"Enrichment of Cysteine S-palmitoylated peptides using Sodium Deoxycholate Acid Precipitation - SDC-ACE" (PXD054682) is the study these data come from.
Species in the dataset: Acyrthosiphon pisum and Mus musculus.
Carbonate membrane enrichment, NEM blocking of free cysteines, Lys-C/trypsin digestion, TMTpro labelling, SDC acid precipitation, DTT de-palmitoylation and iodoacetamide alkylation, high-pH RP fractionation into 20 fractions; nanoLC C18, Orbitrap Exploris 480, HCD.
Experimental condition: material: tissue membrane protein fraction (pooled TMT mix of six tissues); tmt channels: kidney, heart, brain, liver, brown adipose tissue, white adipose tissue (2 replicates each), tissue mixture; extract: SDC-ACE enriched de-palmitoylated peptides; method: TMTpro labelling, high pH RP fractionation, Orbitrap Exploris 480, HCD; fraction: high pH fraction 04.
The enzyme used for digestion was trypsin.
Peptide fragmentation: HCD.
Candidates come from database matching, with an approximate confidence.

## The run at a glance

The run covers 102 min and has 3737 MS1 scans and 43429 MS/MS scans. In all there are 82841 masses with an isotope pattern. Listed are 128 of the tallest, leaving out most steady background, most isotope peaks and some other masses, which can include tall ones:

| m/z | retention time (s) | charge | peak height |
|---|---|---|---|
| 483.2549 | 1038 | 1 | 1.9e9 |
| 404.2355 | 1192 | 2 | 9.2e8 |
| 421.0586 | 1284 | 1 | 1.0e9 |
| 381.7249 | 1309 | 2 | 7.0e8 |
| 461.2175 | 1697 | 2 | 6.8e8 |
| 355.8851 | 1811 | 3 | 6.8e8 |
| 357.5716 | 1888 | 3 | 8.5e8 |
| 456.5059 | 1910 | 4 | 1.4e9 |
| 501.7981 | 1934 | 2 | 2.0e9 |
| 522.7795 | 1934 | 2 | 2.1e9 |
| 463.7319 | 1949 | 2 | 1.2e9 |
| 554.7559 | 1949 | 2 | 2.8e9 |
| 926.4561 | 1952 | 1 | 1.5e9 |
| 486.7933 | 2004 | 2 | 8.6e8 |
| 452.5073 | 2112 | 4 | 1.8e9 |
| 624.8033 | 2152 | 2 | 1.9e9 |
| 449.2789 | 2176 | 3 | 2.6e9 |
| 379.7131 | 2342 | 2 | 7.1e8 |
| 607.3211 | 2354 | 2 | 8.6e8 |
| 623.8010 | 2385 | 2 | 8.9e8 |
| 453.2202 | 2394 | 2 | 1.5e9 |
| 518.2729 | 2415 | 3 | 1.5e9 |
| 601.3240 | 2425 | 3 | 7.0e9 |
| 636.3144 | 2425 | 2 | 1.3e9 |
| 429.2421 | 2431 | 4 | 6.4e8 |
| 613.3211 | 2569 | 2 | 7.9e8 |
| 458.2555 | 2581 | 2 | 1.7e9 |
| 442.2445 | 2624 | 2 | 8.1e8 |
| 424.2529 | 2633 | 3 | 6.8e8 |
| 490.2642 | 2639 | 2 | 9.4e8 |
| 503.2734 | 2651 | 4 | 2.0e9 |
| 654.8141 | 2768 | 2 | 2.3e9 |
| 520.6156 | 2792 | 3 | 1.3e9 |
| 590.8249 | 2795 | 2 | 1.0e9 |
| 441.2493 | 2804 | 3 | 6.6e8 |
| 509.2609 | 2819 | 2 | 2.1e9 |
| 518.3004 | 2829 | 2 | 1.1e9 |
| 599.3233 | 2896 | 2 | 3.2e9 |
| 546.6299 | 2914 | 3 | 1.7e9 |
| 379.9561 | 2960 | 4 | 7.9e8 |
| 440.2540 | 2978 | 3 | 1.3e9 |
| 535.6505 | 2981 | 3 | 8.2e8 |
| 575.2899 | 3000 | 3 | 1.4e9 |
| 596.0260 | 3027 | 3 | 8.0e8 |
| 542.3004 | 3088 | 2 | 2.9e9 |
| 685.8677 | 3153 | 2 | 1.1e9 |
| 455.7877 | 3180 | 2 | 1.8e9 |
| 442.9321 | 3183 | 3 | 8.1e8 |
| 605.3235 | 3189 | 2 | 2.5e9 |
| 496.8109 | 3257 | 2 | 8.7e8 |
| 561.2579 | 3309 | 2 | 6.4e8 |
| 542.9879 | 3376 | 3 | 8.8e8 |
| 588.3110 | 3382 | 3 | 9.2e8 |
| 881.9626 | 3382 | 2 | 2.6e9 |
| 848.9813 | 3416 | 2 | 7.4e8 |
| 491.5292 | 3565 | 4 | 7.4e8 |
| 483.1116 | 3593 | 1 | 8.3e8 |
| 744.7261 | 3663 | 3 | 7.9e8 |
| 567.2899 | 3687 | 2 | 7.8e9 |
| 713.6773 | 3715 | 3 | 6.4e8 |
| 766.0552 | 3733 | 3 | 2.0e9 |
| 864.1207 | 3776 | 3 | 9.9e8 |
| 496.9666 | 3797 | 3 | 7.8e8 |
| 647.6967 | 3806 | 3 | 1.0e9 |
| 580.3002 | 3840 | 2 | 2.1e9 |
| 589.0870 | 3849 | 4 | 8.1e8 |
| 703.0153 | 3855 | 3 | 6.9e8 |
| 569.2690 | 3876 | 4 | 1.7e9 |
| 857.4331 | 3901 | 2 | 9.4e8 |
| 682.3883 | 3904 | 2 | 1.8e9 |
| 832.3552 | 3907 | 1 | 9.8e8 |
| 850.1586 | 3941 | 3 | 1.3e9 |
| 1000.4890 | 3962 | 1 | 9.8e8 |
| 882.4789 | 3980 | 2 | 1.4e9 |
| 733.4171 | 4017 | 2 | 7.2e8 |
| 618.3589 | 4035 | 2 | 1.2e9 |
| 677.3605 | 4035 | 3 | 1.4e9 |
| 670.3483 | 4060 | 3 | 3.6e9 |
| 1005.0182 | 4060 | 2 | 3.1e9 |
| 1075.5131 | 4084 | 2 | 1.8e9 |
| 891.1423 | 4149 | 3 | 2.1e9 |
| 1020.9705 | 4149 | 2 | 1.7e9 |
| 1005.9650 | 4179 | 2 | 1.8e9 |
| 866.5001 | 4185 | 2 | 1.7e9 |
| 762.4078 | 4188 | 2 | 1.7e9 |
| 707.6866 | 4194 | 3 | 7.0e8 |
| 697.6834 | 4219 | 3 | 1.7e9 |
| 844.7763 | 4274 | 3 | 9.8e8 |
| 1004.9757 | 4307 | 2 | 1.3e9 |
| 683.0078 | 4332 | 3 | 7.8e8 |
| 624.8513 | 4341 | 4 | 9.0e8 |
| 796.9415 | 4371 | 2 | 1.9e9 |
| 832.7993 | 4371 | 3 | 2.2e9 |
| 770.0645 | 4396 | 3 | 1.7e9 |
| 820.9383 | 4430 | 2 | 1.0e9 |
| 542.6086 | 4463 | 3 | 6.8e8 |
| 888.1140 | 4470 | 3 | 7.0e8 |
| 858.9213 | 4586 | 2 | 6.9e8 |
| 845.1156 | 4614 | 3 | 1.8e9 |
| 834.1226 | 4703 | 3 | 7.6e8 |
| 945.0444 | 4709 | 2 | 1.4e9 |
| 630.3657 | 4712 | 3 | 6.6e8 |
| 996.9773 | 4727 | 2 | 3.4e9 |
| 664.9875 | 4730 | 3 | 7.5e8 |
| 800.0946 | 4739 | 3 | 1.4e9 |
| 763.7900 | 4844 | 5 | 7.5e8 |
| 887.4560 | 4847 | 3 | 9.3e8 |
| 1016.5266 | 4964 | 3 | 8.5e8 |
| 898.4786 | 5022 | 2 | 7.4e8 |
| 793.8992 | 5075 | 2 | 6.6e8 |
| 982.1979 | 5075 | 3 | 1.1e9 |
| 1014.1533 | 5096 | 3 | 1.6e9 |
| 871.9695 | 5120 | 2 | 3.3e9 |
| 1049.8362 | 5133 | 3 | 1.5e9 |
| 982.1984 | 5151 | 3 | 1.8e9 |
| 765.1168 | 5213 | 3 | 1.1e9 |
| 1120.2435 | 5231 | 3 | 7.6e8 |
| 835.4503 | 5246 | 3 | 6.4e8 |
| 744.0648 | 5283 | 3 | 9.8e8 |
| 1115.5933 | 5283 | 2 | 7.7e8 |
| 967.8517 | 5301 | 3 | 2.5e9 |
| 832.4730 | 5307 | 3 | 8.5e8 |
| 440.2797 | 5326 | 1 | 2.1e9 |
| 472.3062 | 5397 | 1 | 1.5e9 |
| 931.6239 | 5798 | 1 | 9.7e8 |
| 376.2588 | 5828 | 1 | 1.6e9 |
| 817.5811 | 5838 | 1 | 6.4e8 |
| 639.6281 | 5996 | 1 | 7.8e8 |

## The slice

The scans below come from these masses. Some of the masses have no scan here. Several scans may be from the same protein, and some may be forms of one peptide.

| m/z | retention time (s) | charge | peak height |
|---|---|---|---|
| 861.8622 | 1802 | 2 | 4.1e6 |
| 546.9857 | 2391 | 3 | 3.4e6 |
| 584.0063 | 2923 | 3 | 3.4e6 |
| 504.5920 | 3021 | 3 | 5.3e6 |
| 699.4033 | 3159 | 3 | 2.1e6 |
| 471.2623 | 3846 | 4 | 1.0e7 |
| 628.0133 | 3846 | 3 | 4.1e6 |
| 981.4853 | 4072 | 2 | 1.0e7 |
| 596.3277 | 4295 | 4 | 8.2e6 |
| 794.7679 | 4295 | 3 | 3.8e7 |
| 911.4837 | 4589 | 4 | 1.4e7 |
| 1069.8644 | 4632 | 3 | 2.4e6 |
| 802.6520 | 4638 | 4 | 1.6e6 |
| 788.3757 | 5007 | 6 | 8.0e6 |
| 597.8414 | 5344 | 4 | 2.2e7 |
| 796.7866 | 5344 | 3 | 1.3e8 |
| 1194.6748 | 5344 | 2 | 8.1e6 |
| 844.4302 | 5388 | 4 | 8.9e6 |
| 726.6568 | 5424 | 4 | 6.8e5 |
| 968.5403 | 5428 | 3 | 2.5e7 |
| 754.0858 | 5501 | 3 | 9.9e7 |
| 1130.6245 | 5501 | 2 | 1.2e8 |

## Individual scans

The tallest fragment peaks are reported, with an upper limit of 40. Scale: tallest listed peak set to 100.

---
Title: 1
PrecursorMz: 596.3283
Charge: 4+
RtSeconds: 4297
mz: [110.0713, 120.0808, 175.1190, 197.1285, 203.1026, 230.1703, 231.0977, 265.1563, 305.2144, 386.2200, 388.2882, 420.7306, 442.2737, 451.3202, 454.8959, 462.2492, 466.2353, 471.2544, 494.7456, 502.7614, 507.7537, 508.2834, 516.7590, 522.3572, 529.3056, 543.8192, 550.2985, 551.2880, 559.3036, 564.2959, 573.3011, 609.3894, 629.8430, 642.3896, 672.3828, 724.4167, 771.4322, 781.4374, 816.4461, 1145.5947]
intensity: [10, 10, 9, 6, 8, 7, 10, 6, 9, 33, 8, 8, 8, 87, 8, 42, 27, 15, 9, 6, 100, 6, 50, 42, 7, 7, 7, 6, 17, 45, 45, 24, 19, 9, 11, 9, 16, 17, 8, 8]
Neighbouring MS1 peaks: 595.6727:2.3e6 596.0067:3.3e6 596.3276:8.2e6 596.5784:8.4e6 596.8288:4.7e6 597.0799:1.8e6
Matched peaks: 507.7537 (b6-H2O^2), 451.3202 (y1), 516.7590 (b6^2), 573.3011 (b7^2), 564.2959 (b7-H2O^2), 522.3572 (y2), 386.2200 (b4^2), 466.2353 (b5^2), 609.3894 (y3), 629.8430 (b8^2), 781.4374 (y5), 771.4322 (b4), 231.0977 (TE internal), 110.0713 (imm. H), 642.3896 (b3), 305.2144 (cleaved tag), 724.4167 (y4), 203.1026 (TE-CO internal), 1145.5947 (b7), 442.2737 (b1), 529.3056 (b2), 265.1563 (b2^2)
Ranking:
1) [+304.2071]-HSLEC[+57.0215]TLILTEGDSAK[+304.2071] (0.99)
From: DNA topoisomerase 2-beta (Top2b, Q64511)

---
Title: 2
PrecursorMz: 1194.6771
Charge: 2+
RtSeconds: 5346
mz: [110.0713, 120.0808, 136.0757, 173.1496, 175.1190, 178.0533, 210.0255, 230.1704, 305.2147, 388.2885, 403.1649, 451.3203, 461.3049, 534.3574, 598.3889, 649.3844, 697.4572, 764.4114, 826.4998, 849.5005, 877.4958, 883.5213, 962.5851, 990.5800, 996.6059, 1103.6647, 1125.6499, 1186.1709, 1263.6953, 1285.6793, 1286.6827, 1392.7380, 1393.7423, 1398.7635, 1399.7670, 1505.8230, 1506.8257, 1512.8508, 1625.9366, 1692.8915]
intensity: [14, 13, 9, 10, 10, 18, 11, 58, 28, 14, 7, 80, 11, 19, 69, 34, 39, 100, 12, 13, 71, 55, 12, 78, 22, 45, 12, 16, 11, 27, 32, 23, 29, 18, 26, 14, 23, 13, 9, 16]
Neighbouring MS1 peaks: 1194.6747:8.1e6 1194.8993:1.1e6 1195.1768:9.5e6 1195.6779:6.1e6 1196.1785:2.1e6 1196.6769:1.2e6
Matched peaks: 764.4114 (b4), 451.3203 (y1), 990.5800 (b6), 877.4958 (b5), 598.3889 (y2), 883.5213 (y5), 1103.6647 (b7), 697.4572 (y3), 649.3844 (b3), 1286.6827 (y8 isotope), 1393.7423 (b9 isotope), 305.2147 (cleaved tag), 1285.6793 (y8), 1399.7670 (y9 isotope), 1506.8257 (b10 isotope), 1392.7380 (b9), 996.6059 (y6), 534.3574 (b2), 1398.7635 (y9), 1505.8230 (b10), 849.5005 (a5), 120.0808 (imm. F), 962.5851 (a6), 826.4998 (y4), 1125.6499 (y7), 1263.6953 (b8), 403.1649 (IC[+57.0215]E internal)
Ranking:
1) TK[+304.2071]DDIIIC[+57.0215]EIGEVFK[+304.2071] (0.99)
From: Sorting and assembly machinery component 50 homolog (Samm50, Q8BGH2)

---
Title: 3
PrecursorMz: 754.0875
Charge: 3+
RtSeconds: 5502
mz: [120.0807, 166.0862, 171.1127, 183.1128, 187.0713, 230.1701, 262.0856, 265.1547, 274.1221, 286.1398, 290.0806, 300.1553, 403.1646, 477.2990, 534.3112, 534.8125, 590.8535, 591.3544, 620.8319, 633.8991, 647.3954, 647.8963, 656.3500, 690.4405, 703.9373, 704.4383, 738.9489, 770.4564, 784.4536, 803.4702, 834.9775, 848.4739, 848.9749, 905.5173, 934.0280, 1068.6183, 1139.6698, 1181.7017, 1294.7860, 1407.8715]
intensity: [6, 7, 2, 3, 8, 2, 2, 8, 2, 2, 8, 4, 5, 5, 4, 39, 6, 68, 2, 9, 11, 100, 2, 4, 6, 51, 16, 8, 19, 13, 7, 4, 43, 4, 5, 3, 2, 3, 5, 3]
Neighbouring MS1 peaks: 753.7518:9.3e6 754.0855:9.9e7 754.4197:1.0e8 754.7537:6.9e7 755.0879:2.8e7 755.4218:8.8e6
Matched peaks: 647.8963 (b6^2), 591.3544 (b5^2), 704.4383 (b7^2), 848.9749 (b9^2), 534.8125 (b4^2), 784.4536 (b8^2), 290.0806 (C[+57.0215]E internal), 265.1547 (y2), 187.0713 (GE internal), 166.0862 (y1), 120.0807 (imm. F), 403.1646 (IC[+57.0215]E internal), 477.2990 (b3^2), 934.0280 (b11^2), 1294.7860 (b6), 905.5173 (b10^2), 300.1553 (EIG internal), 1181.7017 (b5), 1068.6183 (b4), 1407.8715 (b7), 274.1221 (IC[+57.0215] internal), 262.0856 (C[+57.0215]E-CO internal), 171.1127 (IG internal), 286.1398 (GEV internal)
Ranking:
1) [+304.2071]-TK[+304.2071]DDIIIC[+57.0215]EIGEVF (0.99)
From: Sorting and assembly machinery component 50 homolog (Samm50, Q8BGH2)

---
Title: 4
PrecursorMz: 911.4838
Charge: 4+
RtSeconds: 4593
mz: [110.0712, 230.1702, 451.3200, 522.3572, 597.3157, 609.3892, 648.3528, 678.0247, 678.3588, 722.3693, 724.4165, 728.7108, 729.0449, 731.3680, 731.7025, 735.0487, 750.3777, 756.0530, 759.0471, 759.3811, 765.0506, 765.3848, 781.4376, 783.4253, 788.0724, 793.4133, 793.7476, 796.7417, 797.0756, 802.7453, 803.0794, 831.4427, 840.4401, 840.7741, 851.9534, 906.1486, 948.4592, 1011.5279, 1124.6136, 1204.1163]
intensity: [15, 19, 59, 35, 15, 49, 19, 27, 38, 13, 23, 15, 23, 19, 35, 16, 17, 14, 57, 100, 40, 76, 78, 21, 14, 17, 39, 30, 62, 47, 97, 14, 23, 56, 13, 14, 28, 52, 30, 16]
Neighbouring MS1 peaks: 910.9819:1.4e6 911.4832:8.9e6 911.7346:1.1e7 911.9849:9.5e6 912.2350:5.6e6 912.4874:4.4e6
Compared with scan 1, this peptide measures about 1260.62 Da heavier. Recurring here: that scan's y1, y2, y3, y4 and y5.
Matched peaks: 803.0794 (b17^3 isotope), 781.4376 (y5), 765.3848 (b16^3 isotope), 451.3200 (y1), 840.7741 (b18^3 isotope), 1011.5279 (y7), 609.3892 (y3), 802.7453 (b17^3), 765.0506 (b16^3), 678.3588 (b14^3 isotope), 522.3572 (y2), 731.7025 (b15^3 isotope), 1124.6136 (y8), 948.4592 (b6), 678.0247 (b14^3), 724.4165 (y4), 840.4401 (b18^3), 783.4253 (b10^2), 731.3680 (b15^3), 648.3528 (b3), 597.3157 (b12^3), 110.0712 (imm. H), 851.9534 (b11^2)
Ranking:
1) [+304.2071]-LDDANDAGGK[+304.2071]HSLEC[+57.0215]TLILTEGDSAK[+304.2071] (0.99)
From: DNA topoisomerase 2-beta (Top2b, Q64511)

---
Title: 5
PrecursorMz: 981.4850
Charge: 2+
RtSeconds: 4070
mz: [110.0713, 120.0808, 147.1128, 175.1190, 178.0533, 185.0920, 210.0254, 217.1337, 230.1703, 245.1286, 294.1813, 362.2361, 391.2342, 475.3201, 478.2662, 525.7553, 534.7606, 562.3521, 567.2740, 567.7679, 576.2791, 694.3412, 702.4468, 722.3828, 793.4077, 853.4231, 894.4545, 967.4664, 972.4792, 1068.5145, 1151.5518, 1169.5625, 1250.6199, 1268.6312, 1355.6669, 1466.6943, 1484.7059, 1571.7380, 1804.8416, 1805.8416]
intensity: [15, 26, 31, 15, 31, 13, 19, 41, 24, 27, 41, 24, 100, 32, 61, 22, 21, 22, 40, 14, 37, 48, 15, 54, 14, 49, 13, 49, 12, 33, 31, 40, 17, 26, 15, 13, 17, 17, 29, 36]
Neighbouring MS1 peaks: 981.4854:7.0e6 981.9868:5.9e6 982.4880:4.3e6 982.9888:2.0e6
Matched peaks: -
Ranking: unidentified

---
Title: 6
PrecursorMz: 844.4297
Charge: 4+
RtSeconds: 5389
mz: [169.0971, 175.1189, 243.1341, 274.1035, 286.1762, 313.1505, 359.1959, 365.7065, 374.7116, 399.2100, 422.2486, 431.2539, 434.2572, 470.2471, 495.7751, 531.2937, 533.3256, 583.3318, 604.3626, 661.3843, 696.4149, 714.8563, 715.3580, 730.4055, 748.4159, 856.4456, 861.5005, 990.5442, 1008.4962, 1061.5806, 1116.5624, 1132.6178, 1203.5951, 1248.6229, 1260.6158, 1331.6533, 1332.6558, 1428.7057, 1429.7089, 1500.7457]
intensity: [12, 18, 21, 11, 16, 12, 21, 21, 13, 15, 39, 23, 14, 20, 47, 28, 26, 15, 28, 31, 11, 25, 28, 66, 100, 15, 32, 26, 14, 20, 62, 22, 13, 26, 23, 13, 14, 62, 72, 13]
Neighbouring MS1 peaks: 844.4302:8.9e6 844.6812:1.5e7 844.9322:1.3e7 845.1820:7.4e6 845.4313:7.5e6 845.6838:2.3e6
Matched peaks: 748.4159 (b5), 1429.7089 (y13 isotope), 730.4055 (b5-H2O), 1428.7057 (y13), 1116.5624 (y9), 861.5005 (b6), 661.3843 (b4), 715.3580 (y13^2 isotope), 604.3626 (b3), 533.3256 (b2), 990.5442 (b7), 714.8563 (y13^2), 1260.6158 (y11), 1132.6178 (b9), 243.1341 (LE internal), 1061.5806 (b8), 470.2471 (y4), 175.1189 (y1), 286.1762 (ALT internal), 583.3318 (y5), 856.4456 (y7), 399.2100 (y3), 434.2572 (b1), 1332.6558 (y12 isotope), 1331.6533 (y12), 1203.5951 (y10), 169.0971 (AP internal), 313.1505 (PAGS internal), 696.4149 (y6), 274.1035 (TDG internal)
Ranking:
1) [+304.2071]-EVAGSLEAALTDGLEDAPAGSPYC[+57.0215]LLASHR (0.99)
From: Conserved oligomeric Golgi complex subunit 2 (Cog2, Q921L5)

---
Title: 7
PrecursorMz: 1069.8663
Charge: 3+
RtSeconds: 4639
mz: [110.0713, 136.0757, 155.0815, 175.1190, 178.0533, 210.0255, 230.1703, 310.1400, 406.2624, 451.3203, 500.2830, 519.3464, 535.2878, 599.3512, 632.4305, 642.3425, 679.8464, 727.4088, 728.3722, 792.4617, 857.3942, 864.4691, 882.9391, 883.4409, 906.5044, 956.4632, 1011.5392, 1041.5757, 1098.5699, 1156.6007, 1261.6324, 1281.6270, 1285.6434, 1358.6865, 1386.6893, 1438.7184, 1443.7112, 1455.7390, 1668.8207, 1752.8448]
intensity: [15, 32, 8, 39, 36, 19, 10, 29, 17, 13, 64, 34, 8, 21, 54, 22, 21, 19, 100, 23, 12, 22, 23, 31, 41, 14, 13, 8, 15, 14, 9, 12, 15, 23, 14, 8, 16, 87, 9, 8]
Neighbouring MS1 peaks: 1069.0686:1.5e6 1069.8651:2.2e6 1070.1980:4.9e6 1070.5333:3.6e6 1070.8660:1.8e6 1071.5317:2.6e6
Matched peaks: 728.3722 (y12^2), 1455.7390 (y12), 500.2830 (y4), 632.4305 (b3), 906.5044 (b5), 175.1190 (y1), 519.3464 (b2), 136.0757 (imm. Y), 883.4409 (y15^2 isotope), 310.1400 (PPD internal), 1358.6865 (y11), 882.9391 (y15^2), 792.4617 (b4), 864.4691 (y7), 679.8464 (y11^2), 599.3512 (y5), 727.4088 (y6), 406.2624 (b1), 1443.7112 (b10), 1285.6434 (b8), 110.0713 (imm. H), 1098.5699 (y9), 1156.6007 (b7), 1386.6893 (b9), 1011.5392 (y8), 1261.6324 (y10), 1752.8448 (b13), 1438.7184 (y12-NH3), 155.0815 (GP internal)
Ranking:
1) [+304.2071]-TIIC[+57.0215]NYSETGPPDPPYSFHQVPIDR (0.99)
From: Potassium voltage-gated channel subfamily KQT member 3 (Kcnq3, Q8K3F6)

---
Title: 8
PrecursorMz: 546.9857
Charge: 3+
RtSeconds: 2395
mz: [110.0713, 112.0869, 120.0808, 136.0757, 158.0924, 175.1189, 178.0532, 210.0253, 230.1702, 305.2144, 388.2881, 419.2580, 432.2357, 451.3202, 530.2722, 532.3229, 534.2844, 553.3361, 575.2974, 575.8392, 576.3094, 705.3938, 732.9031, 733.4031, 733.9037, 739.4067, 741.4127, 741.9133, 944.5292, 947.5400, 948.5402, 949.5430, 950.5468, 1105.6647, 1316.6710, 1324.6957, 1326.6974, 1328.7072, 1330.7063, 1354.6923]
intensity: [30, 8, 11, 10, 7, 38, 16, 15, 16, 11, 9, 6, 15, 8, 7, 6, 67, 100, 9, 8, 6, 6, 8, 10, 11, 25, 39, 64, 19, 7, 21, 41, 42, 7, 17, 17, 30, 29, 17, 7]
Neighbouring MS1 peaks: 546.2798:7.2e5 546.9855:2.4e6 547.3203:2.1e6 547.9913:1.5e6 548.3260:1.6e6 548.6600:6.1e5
Matched peaks: 553.3361 (y7^2), 534.2844 (b2), 175.1189 (y1), 305.2144 (cleaved tag), 575.8392 (b5^2), 112.0869 (imm. R-NH3), 158.0924 (y1-NH3), 1105.6647 (y7), 532.3229 (b4^2), 576.3094 (y5), 419.2580 (b1)
Ranking:
1) [+304.2071]-NDPK[+304.2071]SINSR (0.99)
From: RNA-binding Raly-like protein (Ralyl, Q8BTF8) (or a close relative)

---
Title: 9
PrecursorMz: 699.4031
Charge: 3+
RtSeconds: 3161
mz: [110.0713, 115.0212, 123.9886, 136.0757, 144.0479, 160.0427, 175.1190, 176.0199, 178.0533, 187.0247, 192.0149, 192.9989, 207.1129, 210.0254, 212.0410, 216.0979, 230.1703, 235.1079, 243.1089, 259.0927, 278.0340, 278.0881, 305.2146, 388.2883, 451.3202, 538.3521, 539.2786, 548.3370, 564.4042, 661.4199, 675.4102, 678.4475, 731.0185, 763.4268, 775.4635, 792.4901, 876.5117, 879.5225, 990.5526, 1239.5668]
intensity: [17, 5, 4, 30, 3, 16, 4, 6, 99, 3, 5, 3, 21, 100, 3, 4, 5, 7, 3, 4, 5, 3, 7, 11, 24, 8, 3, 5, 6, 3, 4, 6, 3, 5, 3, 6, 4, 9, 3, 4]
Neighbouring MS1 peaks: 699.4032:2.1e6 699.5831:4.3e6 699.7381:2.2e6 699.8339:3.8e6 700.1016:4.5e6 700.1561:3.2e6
Matched peaks: 451.3202 (y1), 879.5225 (y5), 305.2146 (cleaved tag), 564.4042 (y2), 792.4901 (y4), 678.4475 (y3), 763.4268 (b4), 876.5117 (b5), 216.0979 (b2), 775.4635 (y4-NH3), 990.5526 (b6), 661.4199 (y3-NH3)
Ranking:
1) SQDK[+304.2071]LNQVSNNIK[+304.2071] (0.99)
From: Very-long-chain 3-oxoacyl-CoA reductase (Hsd17b12, O70503)

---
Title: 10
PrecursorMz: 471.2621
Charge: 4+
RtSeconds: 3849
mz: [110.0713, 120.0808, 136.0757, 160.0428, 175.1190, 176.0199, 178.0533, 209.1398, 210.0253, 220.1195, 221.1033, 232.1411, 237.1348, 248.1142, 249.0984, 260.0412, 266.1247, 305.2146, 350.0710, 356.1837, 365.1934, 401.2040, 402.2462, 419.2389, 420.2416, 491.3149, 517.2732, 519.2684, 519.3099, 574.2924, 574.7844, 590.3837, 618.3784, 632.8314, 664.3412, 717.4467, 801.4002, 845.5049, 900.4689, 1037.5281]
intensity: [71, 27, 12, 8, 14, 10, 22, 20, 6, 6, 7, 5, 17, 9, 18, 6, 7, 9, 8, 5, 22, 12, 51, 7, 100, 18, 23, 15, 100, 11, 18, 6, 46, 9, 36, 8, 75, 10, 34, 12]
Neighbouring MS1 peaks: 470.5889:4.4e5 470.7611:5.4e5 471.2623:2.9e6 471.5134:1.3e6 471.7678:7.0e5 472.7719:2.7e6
Matched peaks: 420.2416 (b1), 519.3099 (b2), 801.4002 (y7), 110.0713 (imm. H), 402.2462 (y4), 618.3784 (b3), 664.3412 (y6), 900.4689 (y8), 120.0808 (imm. F), 517.2732 (y5), 365.1934 (VQH internal), 209.1398 (HV-CO internal), 491.3149 (a2), 574.7844 (y10-NH3^2), 237.1348 (HV internal), 519.2684 (y9^2), 175.1190 (y1), 401.2040 (y7^2), 1037.5281 (y9), 574.2924 (y10-H2O^2), 845.5049 (b5), 632.8314 (y11^2), 305.2146 (cleaved tag), 717.4467 (b4), 266.1247 (QH internal), 590.3837 (a3), 232.1411 (y2)
Ranking:
1) [+304.2071]-DVVVQHVHFDGLGR (0.99)
From: Sorting and assembly machinery component 50 homolog (Samm50, Q8BGH2)

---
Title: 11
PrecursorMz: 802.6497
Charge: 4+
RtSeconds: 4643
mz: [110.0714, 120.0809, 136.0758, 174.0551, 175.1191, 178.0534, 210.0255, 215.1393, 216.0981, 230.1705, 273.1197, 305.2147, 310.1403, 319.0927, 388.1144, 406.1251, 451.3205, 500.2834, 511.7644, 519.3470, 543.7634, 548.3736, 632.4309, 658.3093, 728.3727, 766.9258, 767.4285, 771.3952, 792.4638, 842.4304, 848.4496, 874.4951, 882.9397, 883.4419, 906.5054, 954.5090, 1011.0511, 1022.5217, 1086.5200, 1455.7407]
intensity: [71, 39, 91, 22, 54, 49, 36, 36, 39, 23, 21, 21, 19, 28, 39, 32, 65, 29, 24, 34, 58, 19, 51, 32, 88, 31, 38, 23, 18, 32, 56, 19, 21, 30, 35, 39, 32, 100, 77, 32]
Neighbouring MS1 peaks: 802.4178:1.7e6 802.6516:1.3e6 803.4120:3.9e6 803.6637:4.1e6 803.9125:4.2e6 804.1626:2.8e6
The same neutral mass as scan 7, at another charge and at about the same time. Shared peaks include that scan's b3, b4, b5, y1, y4, y12, y12^2 and y15^2.
Matched peaks: 136.0758 (imm. Y), 728.3727 (y12^2), 110.0714 (imm. H), 175.1191 (y1), 632.4309 (b3), 120.0809 (imm. F), 906.5054 (b5), 519.3470 (b2), 1455.7407 (y12), 883.4419 (y15^2 isotope), 500.2834 (y4), 305.2147 (cleaved tag), 273.1197 (y2-NH3), 882.9397 (y15^2), 310.1403 (PPD internal), 792.4638 (b4)
Ranking:
1) [+304.2071]-TIIC[+57.0215]NYSETGPPDPPYSFHQVPIDR (0.90)
From: Potassium voltage-gated channel subfamily KQT member 3 (Kcnq3, Q8K3F6)

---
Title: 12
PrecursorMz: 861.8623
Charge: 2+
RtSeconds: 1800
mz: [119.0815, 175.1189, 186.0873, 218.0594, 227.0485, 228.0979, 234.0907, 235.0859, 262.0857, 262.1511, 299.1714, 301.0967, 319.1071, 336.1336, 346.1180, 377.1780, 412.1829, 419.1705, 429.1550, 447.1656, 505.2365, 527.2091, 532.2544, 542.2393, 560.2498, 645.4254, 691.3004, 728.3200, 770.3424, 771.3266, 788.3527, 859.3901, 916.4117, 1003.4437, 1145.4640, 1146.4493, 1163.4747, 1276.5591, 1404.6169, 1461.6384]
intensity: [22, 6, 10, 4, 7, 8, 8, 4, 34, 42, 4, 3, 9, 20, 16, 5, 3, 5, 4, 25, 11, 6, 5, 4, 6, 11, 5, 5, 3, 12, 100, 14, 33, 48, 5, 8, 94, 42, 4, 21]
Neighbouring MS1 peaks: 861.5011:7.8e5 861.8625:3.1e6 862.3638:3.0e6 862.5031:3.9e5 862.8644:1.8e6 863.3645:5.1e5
Matched peaks: 788.3527 (y7), 1163.4747 (y11), 1003.4437 (y10), 1276.5591 (y12), 262.1511 (y2), 262.0857 (b2), 916.4117 (y9), 447.1656 (b4), 1461.6384 (y14), 346.1180 (C[+57.0215]GQ internal), 859.3901 (y8), 771.3266 (y7-NH3), 505.2365 (y4), 186.0873 (GQ internal), 319.1071 (b3), 1146.4493 (y11-NH3), 234.0907 (a2), 560.2498 (b5), 175.1189 (y1), 527.2091 (PGEQD internal), 691.3004 (y6), 1145.4640 (y11-H2O), 532.2544 (a5), 377.1780 (y3), 419.1705 (a4), 429.1550 (b4-H2O), 299.1714 (GQI internal), 1404.6169 (y13), 218.0594 (C[+57.0215]G internal), 542.2393 (b5-H2O), 412.1829 (PGEQ internal), 770.3424 (y7-H2O), 301.0967 (b3-H2O)
Ranking:
1) TC[+57.0215]GQIC[+57.0215]SGAPGEQDSR (0.99)
From: EMILIN-1 (Emilin1, Q99K41)

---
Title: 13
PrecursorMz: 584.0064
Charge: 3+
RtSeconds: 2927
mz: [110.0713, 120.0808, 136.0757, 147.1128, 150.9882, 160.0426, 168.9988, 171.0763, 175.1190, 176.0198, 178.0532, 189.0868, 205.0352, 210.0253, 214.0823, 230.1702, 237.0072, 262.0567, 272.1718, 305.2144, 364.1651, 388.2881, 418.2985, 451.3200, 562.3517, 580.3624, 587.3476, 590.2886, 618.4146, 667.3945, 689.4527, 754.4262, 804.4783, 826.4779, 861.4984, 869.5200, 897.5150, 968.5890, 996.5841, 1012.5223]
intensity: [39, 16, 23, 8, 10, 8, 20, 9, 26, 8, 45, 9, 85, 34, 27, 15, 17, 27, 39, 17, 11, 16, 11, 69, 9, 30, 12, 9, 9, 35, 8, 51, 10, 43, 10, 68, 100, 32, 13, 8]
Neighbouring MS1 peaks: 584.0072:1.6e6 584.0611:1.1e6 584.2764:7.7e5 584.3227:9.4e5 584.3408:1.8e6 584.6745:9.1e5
Matched peaks: 897.5150 (b9), 451.3200 (y1), 869.5200 (a9), 754.4262 (y4), 826.4779 (b8), 667.3945 (y3), 968.5890 (a10), 580.3624 (y2), 305.2144 (cleaved tag), 996.5841 (b10), 562.3517 (y2-H2O)
Ranking:
1) LLREVTGGAVSSEK[+304.2071] (0.90)
From: Conserved oligomeric Golgi complex subunit 2 (Cog2, Q921L5)

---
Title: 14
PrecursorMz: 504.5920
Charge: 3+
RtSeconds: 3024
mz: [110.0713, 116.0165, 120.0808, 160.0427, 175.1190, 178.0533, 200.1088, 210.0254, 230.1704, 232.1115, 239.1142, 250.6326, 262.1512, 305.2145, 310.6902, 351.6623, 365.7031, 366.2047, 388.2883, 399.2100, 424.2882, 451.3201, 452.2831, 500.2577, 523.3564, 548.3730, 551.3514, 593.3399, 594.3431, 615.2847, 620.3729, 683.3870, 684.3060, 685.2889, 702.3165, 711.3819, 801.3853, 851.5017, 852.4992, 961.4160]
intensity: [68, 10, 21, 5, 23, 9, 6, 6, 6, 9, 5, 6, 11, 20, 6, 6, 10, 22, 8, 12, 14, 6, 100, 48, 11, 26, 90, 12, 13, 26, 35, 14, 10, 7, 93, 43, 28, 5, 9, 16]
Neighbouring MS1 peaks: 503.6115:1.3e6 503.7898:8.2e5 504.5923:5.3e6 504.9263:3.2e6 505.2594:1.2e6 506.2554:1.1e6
Matched peaks: 452.2831 (b1), 702.3165 (y6), 551.3514 (b2), 110.0713 (imm. H), 500.2577 (y4), 711.3819 (b3), 801.3853 (y7), 615.2847 (y5), 175.1190 (y1), 120.0808 (imm. F), 305.2145 (cleaved tag), 961.4160 (y8), 424.2882 (a1), 683.3870 (a3), 399.2100 (y3), 523.3564 (a2), 262.1512 (y2), 684.3060 (y6-H2O), 685.2889 (y6-NH3), 200.1088 (y3^2), 250.6326 (y4^2), 351.6623 (y6^2), 239.1142 (TH internal)
Ranking:
1) [+304.2071]-FVC[+57.0215]VSDTHSR (0.99)
From: Metallophosphoesterase domain-containing protein 1 (Mpped1, Q91ZG2)

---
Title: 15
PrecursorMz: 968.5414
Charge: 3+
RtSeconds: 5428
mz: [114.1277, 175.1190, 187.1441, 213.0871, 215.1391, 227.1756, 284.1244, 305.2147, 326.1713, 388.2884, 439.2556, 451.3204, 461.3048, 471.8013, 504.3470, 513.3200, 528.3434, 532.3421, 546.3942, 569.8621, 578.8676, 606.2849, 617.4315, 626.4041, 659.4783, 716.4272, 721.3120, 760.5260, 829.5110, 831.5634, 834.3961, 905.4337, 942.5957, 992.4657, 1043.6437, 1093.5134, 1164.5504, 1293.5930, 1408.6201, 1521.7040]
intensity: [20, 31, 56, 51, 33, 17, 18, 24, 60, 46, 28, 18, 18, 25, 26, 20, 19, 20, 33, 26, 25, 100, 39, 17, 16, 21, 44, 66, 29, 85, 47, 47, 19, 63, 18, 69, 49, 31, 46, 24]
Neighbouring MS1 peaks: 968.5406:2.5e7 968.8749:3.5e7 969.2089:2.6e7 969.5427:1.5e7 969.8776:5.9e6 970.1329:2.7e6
Matched peaks: 606.2849 (y5), 831.5634 (b5), 1093.5134 (y10), 760.5260 (b4), 992.4657 (y9), 326.1713 (PDI internal), 187.1441 (a2), 213.0871 (PD internal), 1164.5504 (y11), 834.3961 (y7), 905.4337 (y8), 1408.6201 (y13), 721.3120 (y6), 617.4315 (LK[+304.2071]A internal), 546.3942 (LK[+304.2071] internal), 215.1391 (b2), 175.1190 (y1), 1293.5930 (y12), 439.2556 (PDII internal), 504.3470 (K[+304.2071]A internal), 569.8621 (b8-H2O^2), 578.8676 (b8^2), 1521.7040 (y14), 305.2147 (cleaved tag), 716.4272 (K[+304.2071]APD internal), 513.3200 (b7-H2O^2), 284.1244 (APD internal), 1043.6437 (b7), 227.1756 (IL internal), 626.4041 (b9-H2O^2), 659.4783 (ILK[+304.2071] internal)
Ranking:
1) TILK[+304.2071]APDIILLDEATSALDTSNER (0.90)
From: ATP-binding cassette sub-family B member 6 (Abcb6, Q9DC29)

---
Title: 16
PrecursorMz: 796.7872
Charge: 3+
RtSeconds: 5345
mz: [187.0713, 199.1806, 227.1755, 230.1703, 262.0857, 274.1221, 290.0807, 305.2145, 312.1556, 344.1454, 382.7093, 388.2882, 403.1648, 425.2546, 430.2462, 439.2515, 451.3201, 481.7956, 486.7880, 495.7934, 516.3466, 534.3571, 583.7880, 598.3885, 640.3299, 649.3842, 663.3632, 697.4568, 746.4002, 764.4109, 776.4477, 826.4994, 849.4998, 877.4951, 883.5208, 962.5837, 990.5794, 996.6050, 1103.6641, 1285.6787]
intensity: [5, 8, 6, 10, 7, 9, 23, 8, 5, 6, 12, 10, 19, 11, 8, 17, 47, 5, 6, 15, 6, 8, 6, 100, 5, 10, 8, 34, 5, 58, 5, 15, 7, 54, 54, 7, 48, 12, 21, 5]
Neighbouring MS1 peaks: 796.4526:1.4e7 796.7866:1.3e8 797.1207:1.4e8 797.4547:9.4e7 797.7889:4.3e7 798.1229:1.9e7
Same neutral mass as scan 2, at another charge and at about the same time. Shared peaks include scan 2's b7, y1, y2, y3, y4, y5, y6 and y8.
Matched peaks: 598.3885 (y2), 764.4109 (b4), 877.4951 (b5), 883.5208 (y5), 990.5794 (b6), 451.3201 (y1), 697.4568 (y3), 290.0807 (C[+57.0215]E internal), 1103.6641 (b7), 403.1648 (IC[+57.0215]E internal), 439.2515 (b5^2), 495.7934 (b6^2), 826.4994 (y4), 382.7093 (b4^2), 996.6050 (y6), 649.3842 (b3), 274.1221 (IC[+57.0215] internal), 199.1806 (II-CO internal), 534.3571 (b2), 663.3632 (K[+304.2071]DD internal), 305.2145 (cleaved tag), 430.2462 (b5-H2O^2), 849.4998 (a5), 262.0857 (C[+57.0215]E-CO internal), 962.5837 (a6), 227.1755 (II internal), 486.7880 (b6-H2O^2), 516.3466 (b2-H2O), 344.1454 (DDI internal), 1285.6787 (y8), 776.4477 (K[+304.2071]DDI internal), 746.4002 (b4-H2O), 187.0713 (GE internal)
Ranking:
1) TK[+304.2071]DDIIIC[+57.0215]EIGEVFK[+304.2071] (0.99)
From: Sorting and assembly machinery component 50 homolog (Samm50, Q8BGH2)

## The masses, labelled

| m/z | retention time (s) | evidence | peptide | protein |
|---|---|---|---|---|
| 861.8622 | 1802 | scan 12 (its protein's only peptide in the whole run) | TC[+57.0215]GQIC[+57.0215]SGAPGEQDSR | Emilin1 (rests on one peptide) |
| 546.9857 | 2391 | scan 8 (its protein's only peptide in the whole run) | [+304.2071]-NDPK[+304.2071]SINSR | Ralyl (or a close relative) (rests on one peptide) |
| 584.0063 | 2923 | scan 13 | LLREVTGGAVSSEK[+304.2071] | Cog2 |
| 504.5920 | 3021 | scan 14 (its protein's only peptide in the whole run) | [+304.2071]-FVC[+57.0215]VSDTHSR | Mpped1 (rests on one peptide) |
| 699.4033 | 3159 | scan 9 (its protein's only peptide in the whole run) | SQDK[+304.2071]LNQVSNNIK[+304.2071] | Hsd17b12 (rests on one peptide) |
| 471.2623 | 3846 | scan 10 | [+304.2071]-DVVVQHVHFDGLGR | Samm50 |
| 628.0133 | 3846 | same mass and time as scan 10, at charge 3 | [+304.2071]-DVVVQHVHFDGLGR | Samm50 |
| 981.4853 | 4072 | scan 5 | unassigned | - |
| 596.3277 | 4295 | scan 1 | [+304.2071]-HSLEC[+57.0215]TLILTEGDSAK[+304.2071] | Top2b |
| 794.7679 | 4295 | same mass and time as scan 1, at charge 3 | [+304.2071]-HSLEC[+57.0215]TLILTEGDSAK[+304.2071] | Top2b |
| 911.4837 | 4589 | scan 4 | [+304.2071]-LDDANDAGGK[+304.2071]HSLEC[+57.0215]TLILTEGDSAK[+304.2071] | Top2b |
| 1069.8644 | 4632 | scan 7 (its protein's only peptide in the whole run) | [+304.2071]-TIIC[+57.0215]NYSETGPPDPPYSFHQVPIDR | Kcnq3 (rests on one peptide) |
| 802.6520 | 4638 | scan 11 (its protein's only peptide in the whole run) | [+304.2071]-TIIC[+57.0215]NYSETGPPDPPYSFHQVPIDR | Kcnq3 (rests on one peptide) |
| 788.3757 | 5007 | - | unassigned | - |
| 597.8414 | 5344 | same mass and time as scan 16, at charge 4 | TK[+304.2071]DDIIIC[+57.0215]EIGEVFK[+304.2071] | Samm50 |
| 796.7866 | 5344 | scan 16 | TK[+304.2071]DDIIIC[+57.0215]EIGEVFK[+304.2071] | Samm50 |
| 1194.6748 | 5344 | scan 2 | TK[+304.2071]DDIIIC[+57.0215]EIGEVFK[+304.2071] | Samm50 |
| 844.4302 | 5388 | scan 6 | [+304.2071]-EVAGSLEAALTDGLEDAPAGSPYC[+57.0215]LLASHR | Cog2 |
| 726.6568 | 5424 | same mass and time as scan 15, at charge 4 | TILK[+304.2071]APDIILLDEATSALDTSNER | Abcb6 |
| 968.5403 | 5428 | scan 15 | TILK[+304.2071]APDIILLDEATSALDTSNER | Abcb6 |
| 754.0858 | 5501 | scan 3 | [+304.2071]-TK[+304.2071]DDIIIC[+57.0215]EIGEVF | Samm50 |
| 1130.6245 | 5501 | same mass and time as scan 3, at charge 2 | [+304.2071]-TK[+304.2071]DDIIIC[+57.0215]EIGEVF | Samm50 |

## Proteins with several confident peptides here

- Scans 1 and 4: 2 peptides of DNA topoisomerase 2-beta (Top2b, Q64511). These scans cover residues 450-475 of its 1612 residues.
- Scans 2, 3, 10 and 16: 3 peptides of Sorting and assembly machinery component 50 homolog (Samm50, Q8BGH2). These scans cover residues 44-72 of its 469 residues.
- Scans 6 and 13: 2 peptides of Conserved oligomeric Golgi complex subunit 2 (Cog2, Q921L5). These scans cover residues 289-302 and 392-421 of its 731 residues.